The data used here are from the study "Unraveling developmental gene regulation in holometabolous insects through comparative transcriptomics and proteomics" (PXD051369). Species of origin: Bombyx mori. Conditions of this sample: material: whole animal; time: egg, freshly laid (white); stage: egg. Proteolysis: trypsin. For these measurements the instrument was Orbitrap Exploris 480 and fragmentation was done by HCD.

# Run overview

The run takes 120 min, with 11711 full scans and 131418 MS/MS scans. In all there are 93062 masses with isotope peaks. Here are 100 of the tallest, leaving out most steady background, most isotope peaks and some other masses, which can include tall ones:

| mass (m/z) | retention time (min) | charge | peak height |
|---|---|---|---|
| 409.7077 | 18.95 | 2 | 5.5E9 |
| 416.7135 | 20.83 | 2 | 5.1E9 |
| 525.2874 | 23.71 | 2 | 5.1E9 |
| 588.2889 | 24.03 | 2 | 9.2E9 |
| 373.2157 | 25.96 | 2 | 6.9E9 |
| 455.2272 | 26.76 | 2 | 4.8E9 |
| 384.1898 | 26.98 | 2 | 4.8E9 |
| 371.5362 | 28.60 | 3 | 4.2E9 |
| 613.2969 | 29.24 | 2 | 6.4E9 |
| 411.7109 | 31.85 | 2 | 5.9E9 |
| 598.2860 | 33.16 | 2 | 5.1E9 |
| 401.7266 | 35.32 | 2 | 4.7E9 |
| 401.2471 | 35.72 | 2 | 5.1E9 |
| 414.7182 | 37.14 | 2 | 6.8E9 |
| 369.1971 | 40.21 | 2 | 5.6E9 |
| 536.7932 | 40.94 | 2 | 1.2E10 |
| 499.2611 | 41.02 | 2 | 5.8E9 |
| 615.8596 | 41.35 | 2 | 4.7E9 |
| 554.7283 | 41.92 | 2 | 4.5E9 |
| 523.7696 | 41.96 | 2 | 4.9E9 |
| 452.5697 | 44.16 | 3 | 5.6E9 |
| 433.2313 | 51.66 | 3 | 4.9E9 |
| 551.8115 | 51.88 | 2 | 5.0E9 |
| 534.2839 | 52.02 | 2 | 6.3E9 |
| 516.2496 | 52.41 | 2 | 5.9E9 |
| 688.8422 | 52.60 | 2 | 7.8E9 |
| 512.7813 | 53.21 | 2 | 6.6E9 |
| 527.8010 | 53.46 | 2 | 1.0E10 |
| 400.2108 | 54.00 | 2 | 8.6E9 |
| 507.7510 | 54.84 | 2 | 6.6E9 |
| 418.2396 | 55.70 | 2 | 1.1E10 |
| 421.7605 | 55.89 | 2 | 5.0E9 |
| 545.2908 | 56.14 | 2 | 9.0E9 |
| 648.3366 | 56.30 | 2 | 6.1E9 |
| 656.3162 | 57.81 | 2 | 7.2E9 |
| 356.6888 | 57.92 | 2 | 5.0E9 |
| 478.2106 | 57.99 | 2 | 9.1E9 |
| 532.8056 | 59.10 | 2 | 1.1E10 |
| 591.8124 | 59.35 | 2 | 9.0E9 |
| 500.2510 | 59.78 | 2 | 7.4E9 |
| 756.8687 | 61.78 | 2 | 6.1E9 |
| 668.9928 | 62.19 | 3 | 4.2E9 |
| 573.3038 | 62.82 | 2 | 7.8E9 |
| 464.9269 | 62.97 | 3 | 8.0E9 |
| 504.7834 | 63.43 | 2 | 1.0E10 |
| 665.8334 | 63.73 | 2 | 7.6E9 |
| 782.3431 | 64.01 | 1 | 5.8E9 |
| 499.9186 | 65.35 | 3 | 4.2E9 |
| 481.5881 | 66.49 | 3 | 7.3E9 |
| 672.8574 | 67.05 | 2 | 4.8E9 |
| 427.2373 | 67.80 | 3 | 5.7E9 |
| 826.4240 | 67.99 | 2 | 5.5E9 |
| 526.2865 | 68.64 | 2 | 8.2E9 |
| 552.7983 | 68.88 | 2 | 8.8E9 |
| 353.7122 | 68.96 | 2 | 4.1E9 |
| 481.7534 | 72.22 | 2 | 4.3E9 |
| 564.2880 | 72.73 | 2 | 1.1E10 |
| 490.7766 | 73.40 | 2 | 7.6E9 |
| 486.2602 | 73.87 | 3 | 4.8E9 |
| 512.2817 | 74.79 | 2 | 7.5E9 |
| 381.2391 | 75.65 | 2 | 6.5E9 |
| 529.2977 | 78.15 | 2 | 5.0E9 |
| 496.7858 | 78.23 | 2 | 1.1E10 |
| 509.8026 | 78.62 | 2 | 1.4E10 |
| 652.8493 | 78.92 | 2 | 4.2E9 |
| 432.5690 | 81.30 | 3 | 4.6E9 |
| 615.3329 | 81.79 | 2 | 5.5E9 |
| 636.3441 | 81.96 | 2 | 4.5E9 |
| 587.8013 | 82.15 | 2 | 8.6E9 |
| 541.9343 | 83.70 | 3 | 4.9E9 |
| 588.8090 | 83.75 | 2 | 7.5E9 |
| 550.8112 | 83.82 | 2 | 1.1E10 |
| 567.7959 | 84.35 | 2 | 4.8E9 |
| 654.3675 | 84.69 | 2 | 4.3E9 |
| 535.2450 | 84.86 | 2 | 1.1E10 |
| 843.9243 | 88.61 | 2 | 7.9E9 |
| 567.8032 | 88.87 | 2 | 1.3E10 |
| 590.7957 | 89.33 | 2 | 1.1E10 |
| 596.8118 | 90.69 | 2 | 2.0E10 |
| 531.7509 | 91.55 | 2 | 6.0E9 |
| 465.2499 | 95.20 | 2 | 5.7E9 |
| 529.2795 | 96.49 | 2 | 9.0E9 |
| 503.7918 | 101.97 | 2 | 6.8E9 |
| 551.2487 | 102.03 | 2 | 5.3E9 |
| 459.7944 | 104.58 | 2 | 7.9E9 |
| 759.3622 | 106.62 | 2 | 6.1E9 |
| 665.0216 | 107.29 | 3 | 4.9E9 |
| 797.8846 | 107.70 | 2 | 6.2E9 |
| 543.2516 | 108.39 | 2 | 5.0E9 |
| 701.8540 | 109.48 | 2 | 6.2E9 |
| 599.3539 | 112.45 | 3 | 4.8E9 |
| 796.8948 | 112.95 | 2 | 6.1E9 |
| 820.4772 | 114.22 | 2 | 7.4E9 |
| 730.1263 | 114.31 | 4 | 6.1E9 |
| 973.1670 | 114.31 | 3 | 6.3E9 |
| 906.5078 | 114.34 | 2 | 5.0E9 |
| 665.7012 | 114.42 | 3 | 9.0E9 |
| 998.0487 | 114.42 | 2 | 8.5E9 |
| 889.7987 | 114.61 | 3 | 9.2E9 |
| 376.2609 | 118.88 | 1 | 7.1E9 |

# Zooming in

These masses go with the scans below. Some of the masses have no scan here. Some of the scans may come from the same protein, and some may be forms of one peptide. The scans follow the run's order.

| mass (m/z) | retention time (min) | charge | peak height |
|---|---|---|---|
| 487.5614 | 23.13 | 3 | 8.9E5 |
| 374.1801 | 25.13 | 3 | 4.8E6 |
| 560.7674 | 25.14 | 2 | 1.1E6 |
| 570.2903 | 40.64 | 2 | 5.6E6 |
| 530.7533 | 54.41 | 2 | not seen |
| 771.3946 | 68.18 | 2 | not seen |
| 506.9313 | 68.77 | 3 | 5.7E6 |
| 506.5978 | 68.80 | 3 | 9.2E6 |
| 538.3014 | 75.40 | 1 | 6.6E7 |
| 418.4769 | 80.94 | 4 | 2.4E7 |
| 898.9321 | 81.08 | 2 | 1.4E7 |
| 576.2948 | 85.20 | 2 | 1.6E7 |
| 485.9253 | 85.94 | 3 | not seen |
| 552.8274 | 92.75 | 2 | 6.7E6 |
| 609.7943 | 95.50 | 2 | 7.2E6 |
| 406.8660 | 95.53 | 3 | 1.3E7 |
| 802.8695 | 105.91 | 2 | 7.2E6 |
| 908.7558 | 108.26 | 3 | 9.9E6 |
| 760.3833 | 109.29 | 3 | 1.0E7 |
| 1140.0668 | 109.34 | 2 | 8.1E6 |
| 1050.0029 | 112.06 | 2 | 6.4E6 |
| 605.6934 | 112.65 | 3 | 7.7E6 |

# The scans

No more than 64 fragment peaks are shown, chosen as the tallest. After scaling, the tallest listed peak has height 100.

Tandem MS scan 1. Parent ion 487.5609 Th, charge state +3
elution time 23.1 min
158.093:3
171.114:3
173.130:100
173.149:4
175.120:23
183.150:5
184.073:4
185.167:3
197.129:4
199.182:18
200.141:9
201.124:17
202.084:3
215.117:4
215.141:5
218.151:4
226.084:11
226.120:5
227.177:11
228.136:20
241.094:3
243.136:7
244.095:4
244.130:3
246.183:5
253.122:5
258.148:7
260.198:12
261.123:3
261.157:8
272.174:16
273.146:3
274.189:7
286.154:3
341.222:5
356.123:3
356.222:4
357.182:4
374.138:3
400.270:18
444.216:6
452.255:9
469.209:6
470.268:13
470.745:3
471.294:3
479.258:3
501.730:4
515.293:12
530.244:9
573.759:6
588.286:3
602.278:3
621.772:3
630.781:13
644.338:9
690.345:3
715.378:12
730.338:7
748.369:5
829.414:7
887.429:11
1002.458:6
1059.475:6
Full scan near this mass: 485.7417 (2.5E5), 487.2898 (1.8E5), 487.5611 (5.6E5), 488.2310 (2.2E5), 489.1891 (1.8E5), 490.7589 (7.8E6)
Proposed peptide: SLGGSGDGDAEDKPR
Reliability: 99%
Protein: Methenyltetrahydrofolate synthase domain-containing protein (A0A8R2AK25)
Labelled peaks:
175.120  y(1)
272.174  y(2)
400.270  y(3)
515.293  y(4)
644.338  y(5)
715.378  y(6)
887.429  y(8)
444.216  y(8)(2+)
1002.458  y(9)
501.730  y(9)(2+)
1059.475  y(10)
530.244  y(10)(2+)
573.759  y(11)(2+)
602.278  y(12)(2+)
630.781  y(13)(2+)
201.124  b(2)
258.148  b(3)
158.093  y(1)-17
621.772  y(13)-18(2+)
173.130  a(2)
171.114  int LG
184.073  int GGS-18
202.084  int GGS
228.136  int LGG
244.095  int GDA
244.130  int DK

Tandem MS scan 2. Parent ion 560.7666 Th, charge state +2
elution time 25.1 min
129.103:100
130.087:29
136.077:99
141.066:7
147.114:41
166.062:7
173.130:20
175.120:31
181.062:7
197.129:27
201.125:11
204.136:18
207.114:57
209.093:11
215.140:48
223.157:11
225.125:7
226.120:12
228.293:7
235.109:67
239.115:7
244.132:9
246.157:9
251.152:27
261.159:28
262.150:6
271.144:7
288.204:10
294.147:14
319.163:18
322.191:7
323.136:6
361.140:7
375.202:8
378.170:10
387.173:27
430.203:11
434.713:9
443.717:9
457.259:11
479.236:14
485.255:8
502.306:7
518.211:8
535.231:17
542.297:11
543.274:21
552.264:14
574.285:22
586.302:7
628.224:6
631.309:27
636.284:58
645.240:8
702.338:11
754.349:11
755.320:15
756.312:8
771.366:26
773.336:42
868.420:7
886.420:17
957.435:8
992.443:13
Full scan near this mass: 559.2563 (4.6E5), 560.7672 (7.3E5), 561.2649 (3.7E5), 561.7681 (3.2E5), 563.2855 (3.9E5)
Proposed peptide: YALHTC[Carbamidomethyl]NNK
Reliability: 99%
Protein: Fascin (A0A8R2M300)
Labelled peaks:
147.114  y(1)
261.159  y(2)
375.202  y(3)
535.231  y(4)
636.284  y(5)
773.336  y(6)
387.173  y(6)(2+)
886.420  y(7)
443.717  y(7)(2+)
479.236  y(8)(2+)
235.109  b(2)
485.255  b(4)
586.302  b(5)
129.103  y(1)-18
130.087  y(1)-17
244.132  y(2)-17
518.211  y(4)-17
755.320  y(6)-18
756.312  y(6)-17
378.170  y(6)-18(2+)
868.420  y(7)-18
434.713  y(7)-18(2+)
207.114  a(2)
457.259  a(4)
552.264  parent-17(2+)
223.157  int LH-28
239.115  int HT
251.152  int LH
322.191  int ALH
136.077  immonium Y

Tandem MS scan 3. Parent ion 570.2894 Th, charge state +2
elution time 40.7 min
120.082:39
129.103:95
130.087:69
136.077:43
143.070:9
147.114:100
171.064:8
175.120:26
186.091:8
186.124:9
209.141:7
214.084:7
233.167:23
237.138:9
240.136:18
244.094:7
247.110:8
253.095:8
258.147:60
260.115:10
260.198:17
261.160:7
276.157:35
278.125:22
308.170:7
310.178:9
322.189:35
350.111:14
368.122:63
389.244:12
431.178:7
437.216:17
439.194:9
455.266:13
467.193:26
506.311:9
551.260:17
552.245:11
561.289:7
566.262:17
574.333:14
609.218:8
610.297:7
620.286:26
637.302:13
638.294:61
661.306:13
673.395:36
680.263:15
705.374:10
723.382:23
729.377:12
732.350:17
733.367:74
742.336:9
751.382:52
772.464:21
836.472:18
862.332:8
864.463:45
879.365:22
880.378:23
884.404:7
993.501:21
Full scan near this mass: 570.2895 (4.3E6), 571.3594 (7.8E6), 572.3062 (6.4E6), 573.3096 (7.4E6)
Proposed peptide: no reliable match

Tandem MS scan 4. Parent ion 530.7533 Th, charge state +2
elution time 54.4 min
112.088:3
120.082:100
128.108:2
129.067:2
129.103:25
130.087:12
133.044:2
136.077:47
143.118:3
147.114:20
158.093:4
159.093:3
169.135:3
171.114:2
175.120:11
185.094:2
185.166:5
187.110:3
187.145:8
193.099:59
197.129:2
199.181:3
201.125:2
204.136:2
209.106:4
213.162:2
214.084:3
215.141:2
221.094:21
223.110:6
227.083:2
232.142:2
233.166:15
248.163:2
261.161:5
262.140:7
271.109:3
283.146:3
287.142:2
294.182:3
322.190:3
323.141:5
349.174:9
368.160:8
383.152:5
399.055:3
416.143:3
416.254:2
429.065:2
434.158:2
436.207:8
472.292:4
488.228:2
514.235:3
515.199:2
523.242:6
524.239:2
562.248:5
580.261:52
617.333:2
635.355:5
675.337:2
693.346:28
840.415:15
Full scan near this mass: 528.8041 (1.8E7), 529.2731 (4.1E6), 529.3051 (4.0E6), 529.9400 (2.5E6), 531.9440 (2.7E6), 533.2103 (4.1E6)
Proposed peptide: GYFLGSSSDK
Reliability: 99%
Protein: Fascin (A0A8R2M300)
Labelled peaks:
147.114  y(1)
262.140  y(2)
349.174  y(3)
436.207  y(4)
523.242  y(5)
580.261  y(6)
693.346  y(7)
840.415  y(8)
221.094  b(2)
368.160  b(3)
129.103  y(1)-18
130.087  y(1)-17
562.248  y(6)-18
675.337  y(7)-18
193.099  a(2)
143.118  int LG-28
171.114  int LG
233.166  int FL-28
261.161  int FL
120.082  immonium F
136.077  immonium Y

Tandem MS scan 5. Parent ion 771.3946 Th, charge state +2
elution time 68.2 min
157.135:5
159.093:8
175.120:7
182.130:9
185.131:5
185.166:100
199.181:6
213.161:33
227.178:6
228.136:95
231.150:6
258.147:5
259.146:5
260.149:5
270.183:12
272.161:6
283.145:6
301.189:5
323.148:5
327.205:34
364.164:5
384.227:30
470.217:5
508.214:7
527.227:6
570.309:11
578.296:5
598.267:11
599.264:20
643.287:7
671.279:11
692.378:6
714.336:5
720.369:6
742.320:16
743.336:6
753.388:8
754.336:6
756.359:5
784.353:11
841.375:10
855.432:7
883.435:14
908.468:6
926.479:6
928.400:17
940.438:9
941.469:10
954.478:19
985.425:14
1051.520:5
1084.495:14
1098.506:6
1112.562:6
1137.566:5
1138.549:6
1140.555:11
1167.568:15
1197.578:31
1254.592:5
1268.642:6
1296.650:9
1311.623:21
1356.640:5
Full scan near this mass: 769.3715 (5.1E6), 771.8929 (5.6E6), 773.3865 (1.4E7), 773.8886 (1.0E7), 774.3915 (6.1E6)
Proposed peptide: no confident match

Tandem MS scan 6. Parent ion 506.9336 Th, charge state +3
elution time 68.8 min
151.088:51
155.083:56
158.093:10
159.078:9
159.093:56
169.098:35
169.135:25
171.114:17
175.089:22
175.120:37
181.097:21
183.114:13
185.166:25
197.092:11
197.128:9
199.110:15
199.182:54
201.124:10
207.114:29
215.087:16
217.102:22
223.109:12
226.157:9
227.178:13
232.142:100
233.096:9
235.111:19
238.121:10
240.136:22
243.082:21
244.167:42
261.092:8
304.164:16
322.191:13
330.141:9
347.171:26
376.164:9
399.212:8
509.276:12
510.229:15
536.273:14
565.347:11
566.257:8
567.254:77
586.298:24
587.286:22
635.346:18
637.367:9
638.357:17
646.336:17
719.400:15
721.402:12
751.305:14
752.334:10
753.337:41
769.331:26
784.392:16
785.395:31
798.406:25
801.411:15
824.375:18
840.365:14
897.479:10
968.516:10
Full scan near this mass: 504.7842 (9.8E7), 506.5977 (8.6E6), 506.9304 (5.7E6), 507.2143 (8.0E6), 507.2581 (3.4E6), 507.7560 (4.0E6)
Proposed peptide: YAFPAAVYVHSHR isolated at M+1
Reliability: 90%
Protein: Transmembrane protein 184B (A0A8R1WL24)
Labelled peaks:
175.120  y(1)
399.212  y(3)
536.273  y(4)
635.346  y(5)
798.406  y(6)
897.479  y(7)
968.516  y(8)
235.111  b(2)
158.093  y(1)-17
217.102  b(2)-18
207.114  a(2)

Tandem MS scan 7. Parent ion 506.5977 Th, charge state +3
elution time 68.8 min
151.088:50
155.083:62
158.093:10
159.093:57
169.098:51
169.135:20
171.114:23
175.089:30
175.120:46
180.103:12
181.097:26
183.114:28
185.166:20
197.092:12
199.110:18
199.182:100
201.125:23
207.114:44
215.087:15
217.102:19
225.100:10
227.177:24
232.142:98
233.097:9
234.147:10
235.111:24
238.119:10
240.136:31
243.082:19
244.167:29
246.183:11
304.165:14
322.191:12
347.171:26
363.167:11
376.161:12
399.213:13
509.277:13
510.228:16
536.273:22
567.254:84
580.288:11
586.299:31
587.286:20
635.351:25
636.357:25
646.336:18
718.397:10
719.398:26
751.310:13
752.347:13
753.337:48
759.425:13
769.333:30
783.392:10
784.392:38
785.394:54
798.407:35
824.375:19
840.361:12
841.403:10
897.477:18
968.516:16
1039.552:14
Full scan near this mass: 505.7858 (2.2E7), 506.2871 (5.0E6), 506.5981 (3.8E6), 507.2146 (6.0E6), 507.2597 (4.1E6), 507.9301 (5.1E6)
Proposed peptide: YAFPAAVYVHSHR
Reliability: 90%
Protein: Transmembrane protein 184B (A0A8R1WL24)
Labelled peaks:
175.120  y(1)
399.213  y(3)
536.273  y(4)
798.407  y(6)
897.477  y(7)
968.516  y(8)
1039.552  y(9)
235.111  b(2)
158.093  y(1)-17
217.102  b(2)-18
207.114  a(2)

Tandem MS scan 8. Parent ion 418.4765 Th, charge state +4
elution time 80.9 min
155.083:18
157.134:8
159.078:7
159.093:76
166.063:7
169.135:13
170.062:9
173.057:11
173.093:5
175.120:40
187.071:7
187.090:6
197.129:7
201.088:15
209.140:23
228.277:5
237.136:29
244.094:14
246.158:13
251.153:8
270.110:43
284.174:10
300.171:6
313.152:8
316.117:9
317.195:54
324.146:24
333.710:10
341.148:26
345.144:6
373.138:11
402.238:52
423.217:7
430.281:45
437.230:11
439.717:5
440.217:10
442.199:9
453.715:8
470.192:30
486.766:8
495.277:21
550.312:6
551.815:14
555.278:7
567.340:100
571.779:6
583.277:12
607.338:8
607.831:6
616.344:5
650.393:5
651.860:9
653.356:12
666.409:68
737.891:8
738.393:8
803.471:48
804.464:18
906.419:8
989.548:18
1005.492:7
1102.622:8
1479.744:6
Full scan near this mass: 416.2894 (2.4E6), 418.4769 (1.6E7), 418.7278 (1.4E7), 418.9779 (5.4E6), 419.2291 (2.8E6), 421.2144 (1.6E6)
Proposed peptide: VPGDAELWHVHLAAR
Reliability: 99%
Protein: Fascin (A0A8R2M300)
Labelled peaks:
175.120  y(1)
246.158  y(2)
317.195  y(3)
430.281  y(4)
567.340  y(5)
284.174  y(5)(2+)
666.409  y(6)
333.710  y(6)(2+)
803.471  y(7)
402.238  y(7)(2+)
989.548  y(8)
495.277  y(8)(2+)
1102.622  y(9)
551.815  y(9)(2+)
616.344  y(10)(2+)
651.860  y(11)(2+)
737.891  y(13)(2+)
197.129  b(2)
440.217  b(5)
1005.492  b(9)
300.171  y(3)-17
550.312  y(5)-17
486.766  y(8)-17(2+)
607.338  y(10)-18(2+)
607.831  y(10)-17(2+)
169.135  a(2)
155.083  int PG
159.078  int DA-28
173.057  int GD
173.093  int AE-28
187.071  int DA
201.088  int AE
209.140  int HV-28
237.136  int HV
244.094  int GDA
251.153  int HL
270.110  int PGD
316.117  int DAE
324.146  int WH
341.148  int PGDA
373.138  int GDAE
423.217  int WHV
437.230  int LWH
470.192  int PGDAE
583.277  int PGDAEL
159.093  immonium W
738.393  y(13)(2+) 13C

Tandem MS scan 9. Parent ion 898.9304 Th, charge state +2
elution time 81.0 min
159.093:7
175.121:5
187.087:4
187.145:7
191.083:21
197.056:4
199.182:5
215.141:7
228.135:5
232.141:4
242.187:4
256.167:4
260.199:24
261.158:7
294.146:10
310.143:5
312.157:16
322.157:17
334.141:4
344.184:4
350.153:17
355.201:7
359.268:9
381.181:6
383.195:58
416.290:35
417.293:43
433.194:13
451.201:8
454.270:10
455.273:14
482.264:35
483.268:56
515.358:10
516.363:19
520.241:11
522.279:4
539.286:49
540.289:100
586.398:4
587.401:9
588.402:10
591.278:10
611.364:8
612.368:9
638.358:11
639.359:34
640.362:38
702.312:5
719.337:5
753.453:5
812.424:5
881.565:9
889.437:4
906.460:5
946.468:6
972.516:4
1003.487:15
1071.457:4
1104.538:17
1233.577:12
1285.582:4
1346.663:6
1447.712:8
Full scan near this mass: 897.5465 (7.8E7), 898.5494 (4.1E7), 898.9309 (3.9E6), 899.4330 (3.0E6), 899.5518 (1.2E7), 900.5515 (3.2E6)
Proposed peptide: YWTLETGGGIQASGDNK
Reliability: 99%
Protein: Fascin (A0A8R2M300)
Labelled peaks:
261.158  y(2)
520.241  y(5)
591.278  y(6)
719.337  y(7)
889.437  y(9)
946.468  y(10)
1003.487  y(11)
1104.538  y(12)
1233.577  y(13)
1346.663  y(14)
1447.712  y(15)
350.153  b(2)
451.201  b(3)
702.312  y(7)-17
433.194  b(3)-18
322.157  a(2)
159.093  immonium W

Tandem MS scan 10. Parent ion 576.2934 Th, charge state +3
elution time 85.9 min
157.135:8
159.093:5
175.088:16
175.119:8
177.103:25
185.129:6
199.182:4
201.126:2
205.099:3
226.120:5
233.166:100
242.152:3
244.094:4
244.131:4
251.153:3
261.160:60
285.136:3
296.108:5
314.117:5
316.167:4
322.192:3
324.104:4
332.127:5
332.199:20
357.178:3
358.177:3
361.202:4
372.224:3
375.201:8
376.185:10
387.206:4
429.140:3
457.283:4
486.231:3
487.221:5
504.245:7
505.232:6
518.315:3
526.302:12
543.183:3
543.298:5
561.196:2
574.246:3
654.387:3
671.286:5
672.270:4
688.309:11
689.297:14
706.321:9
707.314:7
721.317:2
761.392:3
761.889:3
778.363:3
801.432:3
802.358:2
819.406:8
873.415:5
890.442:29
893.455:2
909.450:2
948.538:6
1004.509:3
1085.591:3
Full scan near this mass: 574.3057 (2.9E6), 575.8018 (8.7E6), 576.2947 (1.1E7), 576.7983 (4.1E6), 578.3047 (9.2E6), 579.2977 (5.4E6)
Proposed peptide: GFC[Carbamidomethyl]YLHFFKPGPQK isolated at M+1
Reliability: 65%
Alternatives: other, 35%
Protein: Methenyltetrahydrofolate synthase domain-containing protein (A0A8R2AK25), if the peptide is right
Labelled peaks:
372.224  y(3)
526.302  y(5)
654.387  y(6)
948.538  y(8)
1085.591  y(9)
543.298  y(9)(2+)
761.392  y(12)(2+)
205.099  b(2)
177.103  a(2)
761.889  y(12)(2+) 13C

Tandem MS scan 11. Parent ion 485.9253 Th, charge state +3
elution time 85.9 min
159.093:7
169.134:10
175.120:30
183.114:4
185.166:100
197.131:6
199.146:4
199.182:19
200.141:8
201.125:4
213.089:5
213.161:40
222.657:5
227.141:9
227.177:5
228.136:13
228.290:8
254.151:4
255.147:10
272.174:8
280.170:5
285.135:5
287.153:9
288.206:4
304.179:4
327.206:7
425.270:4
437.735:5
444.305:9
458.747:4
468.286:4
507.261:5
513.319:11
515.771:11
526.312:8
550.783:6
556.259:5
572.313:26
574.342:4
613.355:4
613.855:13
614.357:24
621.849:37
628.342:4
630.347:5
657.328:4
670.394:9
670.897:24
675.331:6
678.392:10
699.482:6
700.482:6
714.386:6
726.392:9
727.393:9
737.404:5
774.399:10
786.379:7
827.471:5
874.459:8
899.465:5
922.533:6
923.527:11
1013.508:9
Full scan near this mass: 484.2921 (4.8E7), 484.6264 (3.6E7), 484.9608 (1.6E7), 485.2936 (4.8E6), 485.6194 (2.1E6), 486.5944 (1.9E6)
Proposed peptide: HFGVDFNLTIHR
Reliability: 50%
Alternatives: other, 50%
Protein: RNA 3'-terminal phosphate cyclase (A0A8R2ARZ7), if the peptide is right
Labelled peaks:
175.120  y(1)
425.270  y(3)
526.312  y(4)
285.135  b(2)
556.259  b(5)
255.147  y(4)-17(2+)
1013.508  b(9)-18

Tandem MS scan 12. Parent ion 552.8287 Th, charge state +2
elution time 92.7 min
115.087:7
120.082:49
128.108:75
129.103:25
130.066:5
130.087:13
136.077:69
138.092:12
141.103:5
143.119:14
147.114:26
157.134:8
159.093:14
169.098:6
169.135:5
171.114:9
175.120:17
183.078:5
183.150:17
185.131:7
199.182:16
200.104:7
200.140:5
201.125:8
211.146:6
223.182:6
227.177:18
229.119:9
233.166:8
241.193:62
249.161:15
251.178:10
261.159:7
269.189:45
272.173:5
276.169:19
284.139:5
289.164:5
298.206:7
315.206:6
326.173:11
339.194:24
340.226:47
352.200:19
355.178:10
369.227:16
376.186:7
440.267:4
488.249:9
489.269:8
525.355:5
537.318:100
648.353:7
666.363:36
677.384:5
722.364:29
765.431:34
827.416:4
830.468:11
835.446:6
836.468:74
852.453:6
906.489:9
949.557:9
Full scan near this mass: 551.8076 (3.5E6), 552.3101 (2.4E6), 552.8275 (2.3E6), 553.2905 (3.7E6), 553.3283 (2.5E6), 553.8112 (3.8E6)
Proposed peptide: [Acetyl]-LLAVEPAPPR
Reliability: 85%
Alternatives: other, 15%
Protein: Methenyltetrahydrofolate synthase domain-containing protein (A0A8R2AK25)
Labelled peaks:
175.120  y(1)
272.173  y(2)
369.227  y(3)
440.267  y(4)
537.318  y(5)
666.363  y(6)
765.431  y(7)
836.468  y(8)
949.557  y(9)
269.189  b(2)
340.226  b(3)
352.200  y(3)-17
648.353  y(6)-18
251.178  b(2)-18
128.108  a(1)
241.193  a(2)
141.103  int PA-28
143.119  int AV-28
157.134  int LA-28
169.098  int PA
171.114  int AV
185.131  int LA
201.125  int VE-28
229.119  int VE
326.173  int VEP

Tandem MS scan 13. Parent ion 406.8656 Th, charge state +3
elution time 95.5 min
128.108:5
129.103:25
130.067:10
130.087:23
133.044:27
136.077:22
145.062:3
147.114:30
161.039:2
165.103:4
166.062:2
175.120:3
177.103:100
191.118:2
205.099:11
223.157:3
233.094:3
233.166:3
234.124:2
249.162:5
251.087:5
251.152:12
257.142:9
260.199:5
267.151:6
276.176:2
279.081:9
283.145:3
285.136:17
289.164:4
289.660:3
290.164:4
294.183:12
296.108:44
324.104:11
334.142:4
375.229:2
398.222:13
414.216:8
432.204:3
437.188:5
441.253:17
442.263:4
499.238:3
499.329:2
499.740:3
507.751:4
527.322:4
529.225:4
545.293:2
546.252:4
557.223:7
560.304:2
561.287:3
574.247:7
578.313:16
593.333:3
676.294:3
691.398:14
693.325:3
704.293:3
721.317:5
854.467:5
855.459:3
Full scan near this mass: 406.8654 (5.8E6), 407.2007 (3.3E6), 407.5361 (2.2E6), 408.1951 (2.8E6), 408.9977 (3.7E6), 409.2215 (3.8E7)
Proposed peptide: GFC[Carbamidomethyl]YLHFFK
Reliability: 99%
Protein: Methenyltetrahydrofolate synthase domain-containing protein (A0A8R2AK25)
Labelled peaks:
147.114  y(1)
294.183  y(2)
441.253  y(3)
578.313  y(4)
289.660  y(4)(2+)
691.398  y(5)
854.467  y(6)
507.751  y(7)(2+)
205.099  b(2)
129.103  y(1)-18
130.087  y(1)-17
560.304  y(4)-18
561.287  y(4)-17
499.238  y(7)-17(2+)
177.103  a(2)
223.157  int LH-28
251.152  int LH
257.142  int HF-28
285.136  int HF
296.108  int C[Carbamidomethyl]Y-28
324.104  int C[Carbamidomethyl]Y
398.222  int LHF
414.216  int YLH
432.204  int HFF
437.188  int C[Carbamidomethyl]YL
545.293  int LHFF
574.247  int C[Carbamidomethyl]YLH
133.044  immonium C(cam)
136.077  immonium Y
499.740  y(7)-17(2+) 13C

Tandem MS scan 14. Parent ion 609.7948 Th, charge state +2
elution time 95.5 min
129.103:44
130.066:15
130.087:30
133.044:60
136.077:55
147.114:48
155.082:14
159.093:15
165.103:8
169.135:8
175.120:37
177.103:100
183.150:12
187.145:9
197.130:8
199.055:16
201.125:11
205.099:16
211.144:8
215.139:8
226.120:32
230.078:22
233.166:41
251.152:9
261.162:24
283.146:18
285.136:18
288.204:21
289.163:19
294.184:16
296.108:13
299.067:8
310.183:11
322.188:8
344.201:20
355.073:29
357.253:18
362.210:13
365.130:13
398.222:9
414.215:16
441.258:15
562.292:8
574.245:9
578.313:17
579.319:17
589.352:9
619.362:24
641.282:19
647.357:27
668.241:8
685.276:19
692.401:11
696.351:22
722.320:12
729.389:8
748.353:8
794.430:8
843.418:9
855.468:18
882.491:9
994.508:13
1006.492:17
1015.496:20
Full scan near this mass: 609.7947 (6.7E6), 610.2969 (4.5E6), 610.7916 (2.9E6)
Same neutral mass as scan 13, at another charge and at about the same time. Shared peaks include scan 13's b(2), y(1), y(2), y(3) and y(4).
Proposed peptide: GFC[Carbamidomethyl]YLHFFK
Reliability: 99%
Protein: Methenyltetrahydrofolate synthase domain-containing protein (A0A8R2AK25)
Labelled peaks:
147.114  y(1)
294.184  y(2)
441.258  y(3)
578.313  y(4)
205.099  b(2)
365.130  b(3)
641.282  b(5)
129.103  y(1)-18
130.087  y(1)-17
177.103  a(2)
398.222  int LHF
414.215  int YLH
574.245  int C[Carbamidomethyl]YLH
133.044  immonium C(cam)
136.077  immonium Y

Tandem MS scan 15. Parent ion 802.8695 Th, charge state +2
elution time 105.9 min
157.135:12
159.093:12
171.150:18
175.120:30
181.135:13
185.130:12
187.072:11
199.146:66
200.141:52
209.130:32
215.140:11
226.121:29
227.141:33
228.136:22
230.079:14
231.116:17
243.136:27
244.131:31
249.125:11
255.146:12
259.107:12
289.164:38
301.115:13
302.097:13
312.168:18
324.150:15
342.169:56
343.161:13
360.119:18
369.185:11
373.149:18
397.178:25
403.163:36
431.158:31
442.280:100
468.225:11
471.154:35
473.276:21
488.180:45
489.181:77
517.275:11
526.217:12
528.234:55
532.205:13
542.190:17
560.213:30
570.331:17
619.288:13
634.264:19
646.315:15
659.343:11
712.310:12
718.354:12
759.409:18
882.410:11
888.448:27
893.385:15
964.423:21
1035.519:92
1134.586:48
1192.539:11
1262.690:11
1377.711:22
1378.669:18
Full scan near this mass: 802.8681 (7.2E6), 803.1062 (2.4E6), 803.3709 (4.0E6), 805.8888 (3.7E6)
Proposed peptide: [Acetyl]-LADADLASATHWEY
Reliability: 90%
Protein: Fascin (A0A8R2M300)
Labelled peaks:
634.264  y(4)
893.385  y(7)
964.423  y(8)
1192.539  y(10)
227.141  b(2)
342.169  b(3)
528.234  b(5)
209.130  b(2)-18
199.146  a(2)
159.093  immonium W

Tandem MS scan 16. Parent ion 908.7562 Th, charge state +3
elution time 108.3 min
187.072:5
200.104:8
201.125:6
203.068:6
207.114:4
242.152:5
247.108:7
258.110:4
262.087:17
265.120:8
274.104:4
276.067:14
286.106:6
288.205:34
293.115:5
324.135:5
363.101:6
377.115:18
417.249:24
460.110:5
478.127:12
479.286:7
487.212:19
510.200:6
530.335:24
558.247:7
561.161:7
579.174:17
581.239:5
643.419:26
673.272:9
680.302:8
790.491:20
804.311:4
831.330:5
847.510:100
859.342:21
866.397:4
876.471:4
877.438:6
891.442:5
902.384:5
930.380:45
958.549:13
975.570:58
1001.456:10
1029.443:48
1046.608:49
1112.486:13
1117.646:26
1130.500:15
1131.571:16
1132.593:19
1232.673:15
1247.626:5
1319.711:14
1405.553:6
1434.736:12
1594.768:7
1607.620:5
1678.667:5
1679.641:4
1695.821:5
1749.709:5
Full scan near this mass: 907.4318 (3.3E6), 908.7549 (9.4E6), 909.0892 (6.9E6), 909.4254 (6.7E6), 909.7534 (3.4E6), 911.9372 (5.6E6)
Proposed peptide: YWHADGEAVTC[Carbamidomethyl]DSDAAQGFLLELR
Reliability: 99%
Protein: Fascin (A0A8R2M300)
Labelled peaks:
288.205  y(2)
417.249  y(3)
530.335  y(4)
643.419  y(5)
790.491  y(6)
847.510  y(7)
975.570  y(8)
1046.608  y(9)
1117.646  y(10)
1232.673  y(11)
1319.711  y(12)
1434.736  y(13)
1594.768  y(14)
1695.821  y(15)
487.212  b(3)
558.247  b(4)
673.272  b(5)
859.342  b(7)
930.380  b(8)
1029.443  b(9)
1130.500  b(10)
1405.553  b(12)
1607.620  b(14)
804.311  b(14)(2+)
1678.667  b(15)
1749.709  b(16)
958.549  y(8)-17
479.286  y(8)-18(2+)
1112.486  b(10)-18
902.384  a(8)
1001.456  a(9)
187.072  int AD
200.104  int AQ
201.125  int VT
203.068  int DS
258.110  int GEA
262.087  int TC[Carbamidomethyl]
274.104  int SDA
276.067  int C[Carbamidomethyl]D
324.135  int HAD
363.101  int C[Carbamidomethyl]DS
377.115  int TC[Carbamidomethyl]D
478.127  int C[Carbamidomethyl]DSD

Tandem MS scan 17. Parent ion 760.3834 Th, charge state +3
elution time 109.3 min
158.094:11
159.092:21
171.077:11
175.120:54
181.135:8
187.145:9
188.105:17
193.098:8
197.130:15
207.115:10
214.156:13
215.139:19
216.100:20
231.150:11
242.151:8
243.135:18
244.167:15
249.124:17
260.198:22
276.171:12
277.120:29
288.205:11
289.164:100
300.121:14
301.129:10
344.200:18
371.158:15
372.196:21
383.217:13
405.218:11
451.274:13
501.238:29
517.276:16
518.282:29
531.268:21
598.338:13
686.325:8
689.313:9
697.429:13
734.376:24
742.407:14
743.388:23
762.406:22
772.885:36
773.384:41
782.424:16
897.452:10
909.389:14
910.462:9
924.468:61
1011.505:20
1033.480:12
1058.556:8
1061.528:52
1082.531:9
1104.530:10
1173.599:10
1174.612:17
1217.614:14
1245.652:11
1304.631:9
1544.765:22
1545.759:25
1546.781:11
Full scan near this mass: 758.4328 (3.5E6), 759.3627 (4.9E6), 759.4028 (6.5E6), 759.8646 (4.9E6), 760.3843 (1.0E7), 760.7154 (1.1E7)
Proposed peptide: QIWTLEPASGNANDSMIYLR
Reliability: 90%
Protein: Fascin (A0A8R2M300)
Labelled peaks:
175.120  y(1)
288.205  y(2)
451.274  y(3)
782.424  y(6)
897.452  y(7)
1011.505  y(8)
1082.531  y(9)
242.151  b(2)
158.094  y(1)-17
214.156  a(2)
159.092  immonium W
Probably mixed in: KFELTDPSDALHYYYFLR (3+), giving b(2) 276.171, b(3) 405.218, y(4) 598.338, b(6) 734.376, y(6) 924.468, y(7) 1061.528, b(10) 1104.530, y(8) 1174.612, b(11) 1217.614, y(9) 1245.652, y(12) 1544.765

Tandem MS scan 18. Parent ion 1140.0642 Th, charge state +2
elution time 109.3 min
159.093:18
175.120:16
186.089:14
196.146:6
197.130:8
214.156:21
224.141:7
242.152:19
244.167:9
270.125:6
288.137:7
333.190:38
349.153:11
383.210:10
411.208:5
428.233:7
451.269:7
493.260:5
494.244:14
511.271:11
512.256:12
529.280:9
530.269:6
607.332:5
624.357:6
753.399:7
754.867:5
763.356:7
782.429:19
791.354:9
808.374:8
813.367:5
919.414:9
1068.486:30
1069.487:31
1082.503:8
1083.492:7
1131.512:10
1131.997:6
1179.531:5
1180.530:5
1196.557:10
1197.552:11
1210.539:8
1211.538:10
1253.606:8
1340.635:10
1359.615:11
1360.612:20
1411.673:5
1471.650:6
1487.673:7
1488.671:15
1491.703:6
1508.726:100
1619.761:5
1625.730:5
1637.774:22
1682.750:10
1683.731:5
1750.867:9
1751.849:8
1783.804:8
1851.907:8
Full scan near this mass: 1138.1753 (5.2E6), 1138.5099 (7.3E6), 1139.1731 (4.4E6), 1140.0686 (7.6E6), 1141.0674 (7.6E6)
The same neutral mass as scan 17, in a different charge state and at about the same time. Recurring here: scan 17's b(2), y(1), y(3) and y(6).
Proposed peptide: QIWTLEPASGNANDSMIYLR
Reliability: 99%
Protein: Fascin (A0A8R2M300)
Labelled peaks:
175.120  y(1)
451.269  y(3)
782.429  y(6)
1253.606  y(11)
1340.635  y(12)
1411.673  y(13)
1508.726  y(14)
754.867  y(14)(2+)
1637.774  y(15)
1750.867  y(16)
1851.907  y(17)
242.152  b(2)
428.233  b(3)
529.280  b(4)
1491.703  y(14)-17
1619.761  y(15)-18
224.141  b(2)-18
411.208  b(3)-17
511.271  b(4)-18
512.256  b(4)-17
624.357  b(5)-18
753.399  b(6)-18
214.156  a(2)
186.089  int NA
270.125  int WT-18
288.137  int WT
159.093  immonium W

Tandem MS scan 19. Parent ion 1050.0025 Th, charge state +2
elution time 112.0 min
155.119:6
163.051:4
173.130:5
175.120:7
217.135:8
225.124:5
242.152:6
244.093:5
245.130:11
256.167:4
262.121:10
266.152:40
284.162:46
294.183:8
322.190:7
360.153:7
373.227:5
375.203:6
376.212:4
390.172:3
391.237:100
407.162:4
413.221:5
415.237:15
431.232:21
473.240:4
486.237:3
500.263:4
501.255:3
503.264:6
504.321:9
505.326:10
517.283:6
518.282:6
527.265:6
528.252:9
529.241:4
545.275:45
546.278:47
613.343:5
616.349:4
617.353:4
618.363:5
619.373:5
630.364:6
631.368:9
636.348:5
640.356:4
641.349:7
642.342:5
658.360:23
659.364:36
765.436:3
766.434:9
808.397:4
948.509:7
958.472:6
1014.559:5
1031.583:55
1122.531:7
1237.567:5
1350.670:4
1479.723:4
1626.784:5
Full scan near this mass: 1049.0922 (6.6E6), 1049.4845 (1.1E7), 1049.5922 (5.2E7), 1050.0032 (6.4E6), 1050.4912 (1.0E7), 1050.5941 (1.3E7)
Proposed peptide: SSNALFELDWQGDGSVAFR
Reliability: 90%
Protein: Fascin (A0A8R2M300)
Labelled peaks:
175.120  y(1)
322.190  y(2)
636.348  y(6)
808.397  y(8)
1122.531  y(10)
1237.567  y(11)
1350.670  y(12)
1479.723  y(13)
1626.784  y(14)
360.153  b(4)
473.240  b(5)

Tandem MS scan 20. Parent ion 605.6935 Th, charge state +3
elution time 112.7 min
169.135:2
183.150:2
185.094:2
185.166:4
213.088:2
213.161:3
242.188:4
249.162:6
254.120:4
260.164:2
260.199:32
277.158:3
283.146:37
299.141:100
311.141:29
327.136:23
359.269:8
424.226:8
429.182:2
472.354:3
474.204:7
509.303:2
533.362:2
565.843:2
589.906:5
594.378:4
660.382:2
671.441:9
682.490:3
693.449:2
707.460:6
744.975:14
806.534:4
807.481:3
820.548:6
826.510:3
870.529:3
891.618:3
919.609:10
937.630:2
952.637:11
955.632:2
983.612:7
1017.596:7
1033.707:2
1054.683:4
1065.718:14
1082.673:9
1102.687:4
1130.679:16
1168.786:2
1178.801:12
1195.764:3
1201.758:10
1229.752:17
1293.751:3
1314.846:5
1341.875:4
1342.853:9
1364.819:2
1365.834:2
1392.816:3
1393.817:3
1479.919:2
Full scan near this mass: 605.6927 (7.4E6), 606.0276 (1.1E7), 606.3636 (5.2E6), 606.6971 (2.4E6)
Proposed peptide: YYFYLINRPILVLK
Reliability: 99%
Protein: Fascin (A0A8R2M300)
Labelled peaks:
260.199  y(2)
359.269  y(3)
472.354  y(4)
682.490  y(6)
952.637  y(8)
1065.718  y(9)
533.362  y(9)(2+)
1178.801  y(10)
589.906  y(10)(2+)
1341.875  y(11)
671.441  y(11)(2+)
744.975  y(12)(2+)
826.510  y(13)(2+)
327.136  b(2)
474.204  b(3)
242.188  y(2)-18
299.141  a(2)
185.166  int LV-28
213.161  int LV
249.162  int YL-28
277.158  int YL
283.146  int YF-28
311.141  int YF
424.226  int FYL

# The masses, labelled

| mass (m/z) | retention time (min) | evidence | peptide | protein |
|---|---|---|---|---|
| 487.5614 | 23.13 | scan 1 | SLGGSGDGDAEDKPR | Methenyltetrahydrofolate synthase domain-containing protein (A0A8R2AK25) |
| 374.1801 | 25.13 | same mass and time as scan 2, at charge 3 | YALHTC[Carbamidomethyl]NNK | Fascin (A0A8R2M300) |
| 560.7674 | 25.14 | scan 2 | YALHTC[Carbamidomethyl]NNK | Fascin (A0A8R2M300) |
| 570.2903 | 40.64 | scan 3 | unknown | - |
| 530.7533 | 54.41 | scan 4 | GYFLGSSSDK | Fascin (A0A8R2M300) |
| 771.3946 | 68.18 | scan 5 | unknown | - |
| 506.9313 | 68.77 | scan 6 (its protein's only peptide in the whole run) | YAFPAAVYVHSHR isolated at M+1 | Transmembrane protein 184B (A0A8R1WL24) (rests on one peptide) |
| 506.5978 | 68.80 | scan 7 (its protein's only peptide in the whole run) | YAFPAAVYVHSHR | Transmembrane protein 184B (A0A8R1WL24) (rests on one peptide) |
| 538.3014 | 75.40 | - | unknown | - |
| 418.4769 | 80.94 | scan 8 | VPGDAELWHVHLAAR | Fascin (A0A8R2M300) |
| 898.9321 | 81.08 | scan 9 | YWTLETGGGIQASGDNK | Fascin (A0A8R2M300) |
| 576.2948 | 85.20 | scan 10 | GFC[Carbamidomethyl]YLHFFKPGPQK isolated at M+1 (uncertain) | Methenyltetrahydrofolate synthase domain-containing protein (A0A8R2AK25), if the peptide is right |
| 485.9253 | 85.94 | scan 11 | HFGVDFNLTIHR (uncertain) | RNA 3'-terminal phosphate cyclase (A0A8R2ARZ7), if the peptide is right |
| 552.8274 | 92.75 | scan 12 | [Acetyl]-LLAVEPAPPR | Methenyltetrahydrofolate synthase domain-containing protein (A0A8R2AK25) |
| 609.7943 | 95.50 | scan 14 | GFC[Carbamidomethyl]YLHFFK | Methenyltetrahydrofolate synthase domain-containing protein (A0A8R2AK25) |
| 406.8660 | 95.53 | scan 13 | GFC[Carbamidomethyl]YLHFFK | Methenyltetrahydrofolate synthase domain-containing protein (A0A8R2AK25) |
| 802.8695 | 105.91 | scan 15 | [Acetyl]-LADADLASATHWEY | Fascin (A0A8R2M300) |
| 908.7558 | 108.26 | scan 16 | YWHADGEAVTC[Carbamidomethyl]DSDAAQGFLLELR | Fascin (A0A8R2M300) |
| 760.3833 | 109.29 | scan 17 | QIWTLEPASGNANDSMIYLR | Fascin (A0A8R2M300) |
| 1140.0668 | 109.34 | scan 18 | QIWTLEPASGNANDSMIYLR | Fascin (A0A8R2M300) |
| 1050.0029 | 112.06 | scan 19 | SSNALFELDWQGDGSVAFR | Fascin (A0A8R2M300) |
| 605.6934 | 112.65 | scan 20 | YYFYLINRPILVLK | Fascin (A0A8R2M300) |

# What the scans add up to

- Scans 1, 12, 13 and 14: 3 peptides of Methenyltetrahydrofolate synthase domain-containing protein (A0A8R2AK25). These scans cover residues 397-405 and 433-457 of its 477 residues. Scan 10 may belong here too.
- Scans 2, 4, 8, 9, 15, 16, 17, 18, 19 and 20: 9 peptides of Fascin (A0A8R2M300). These scans cover residues 57-76, 124-133, 140-154, 203-211, 331-366, 394-407, 449-472 and 498-511 of its 511 residues.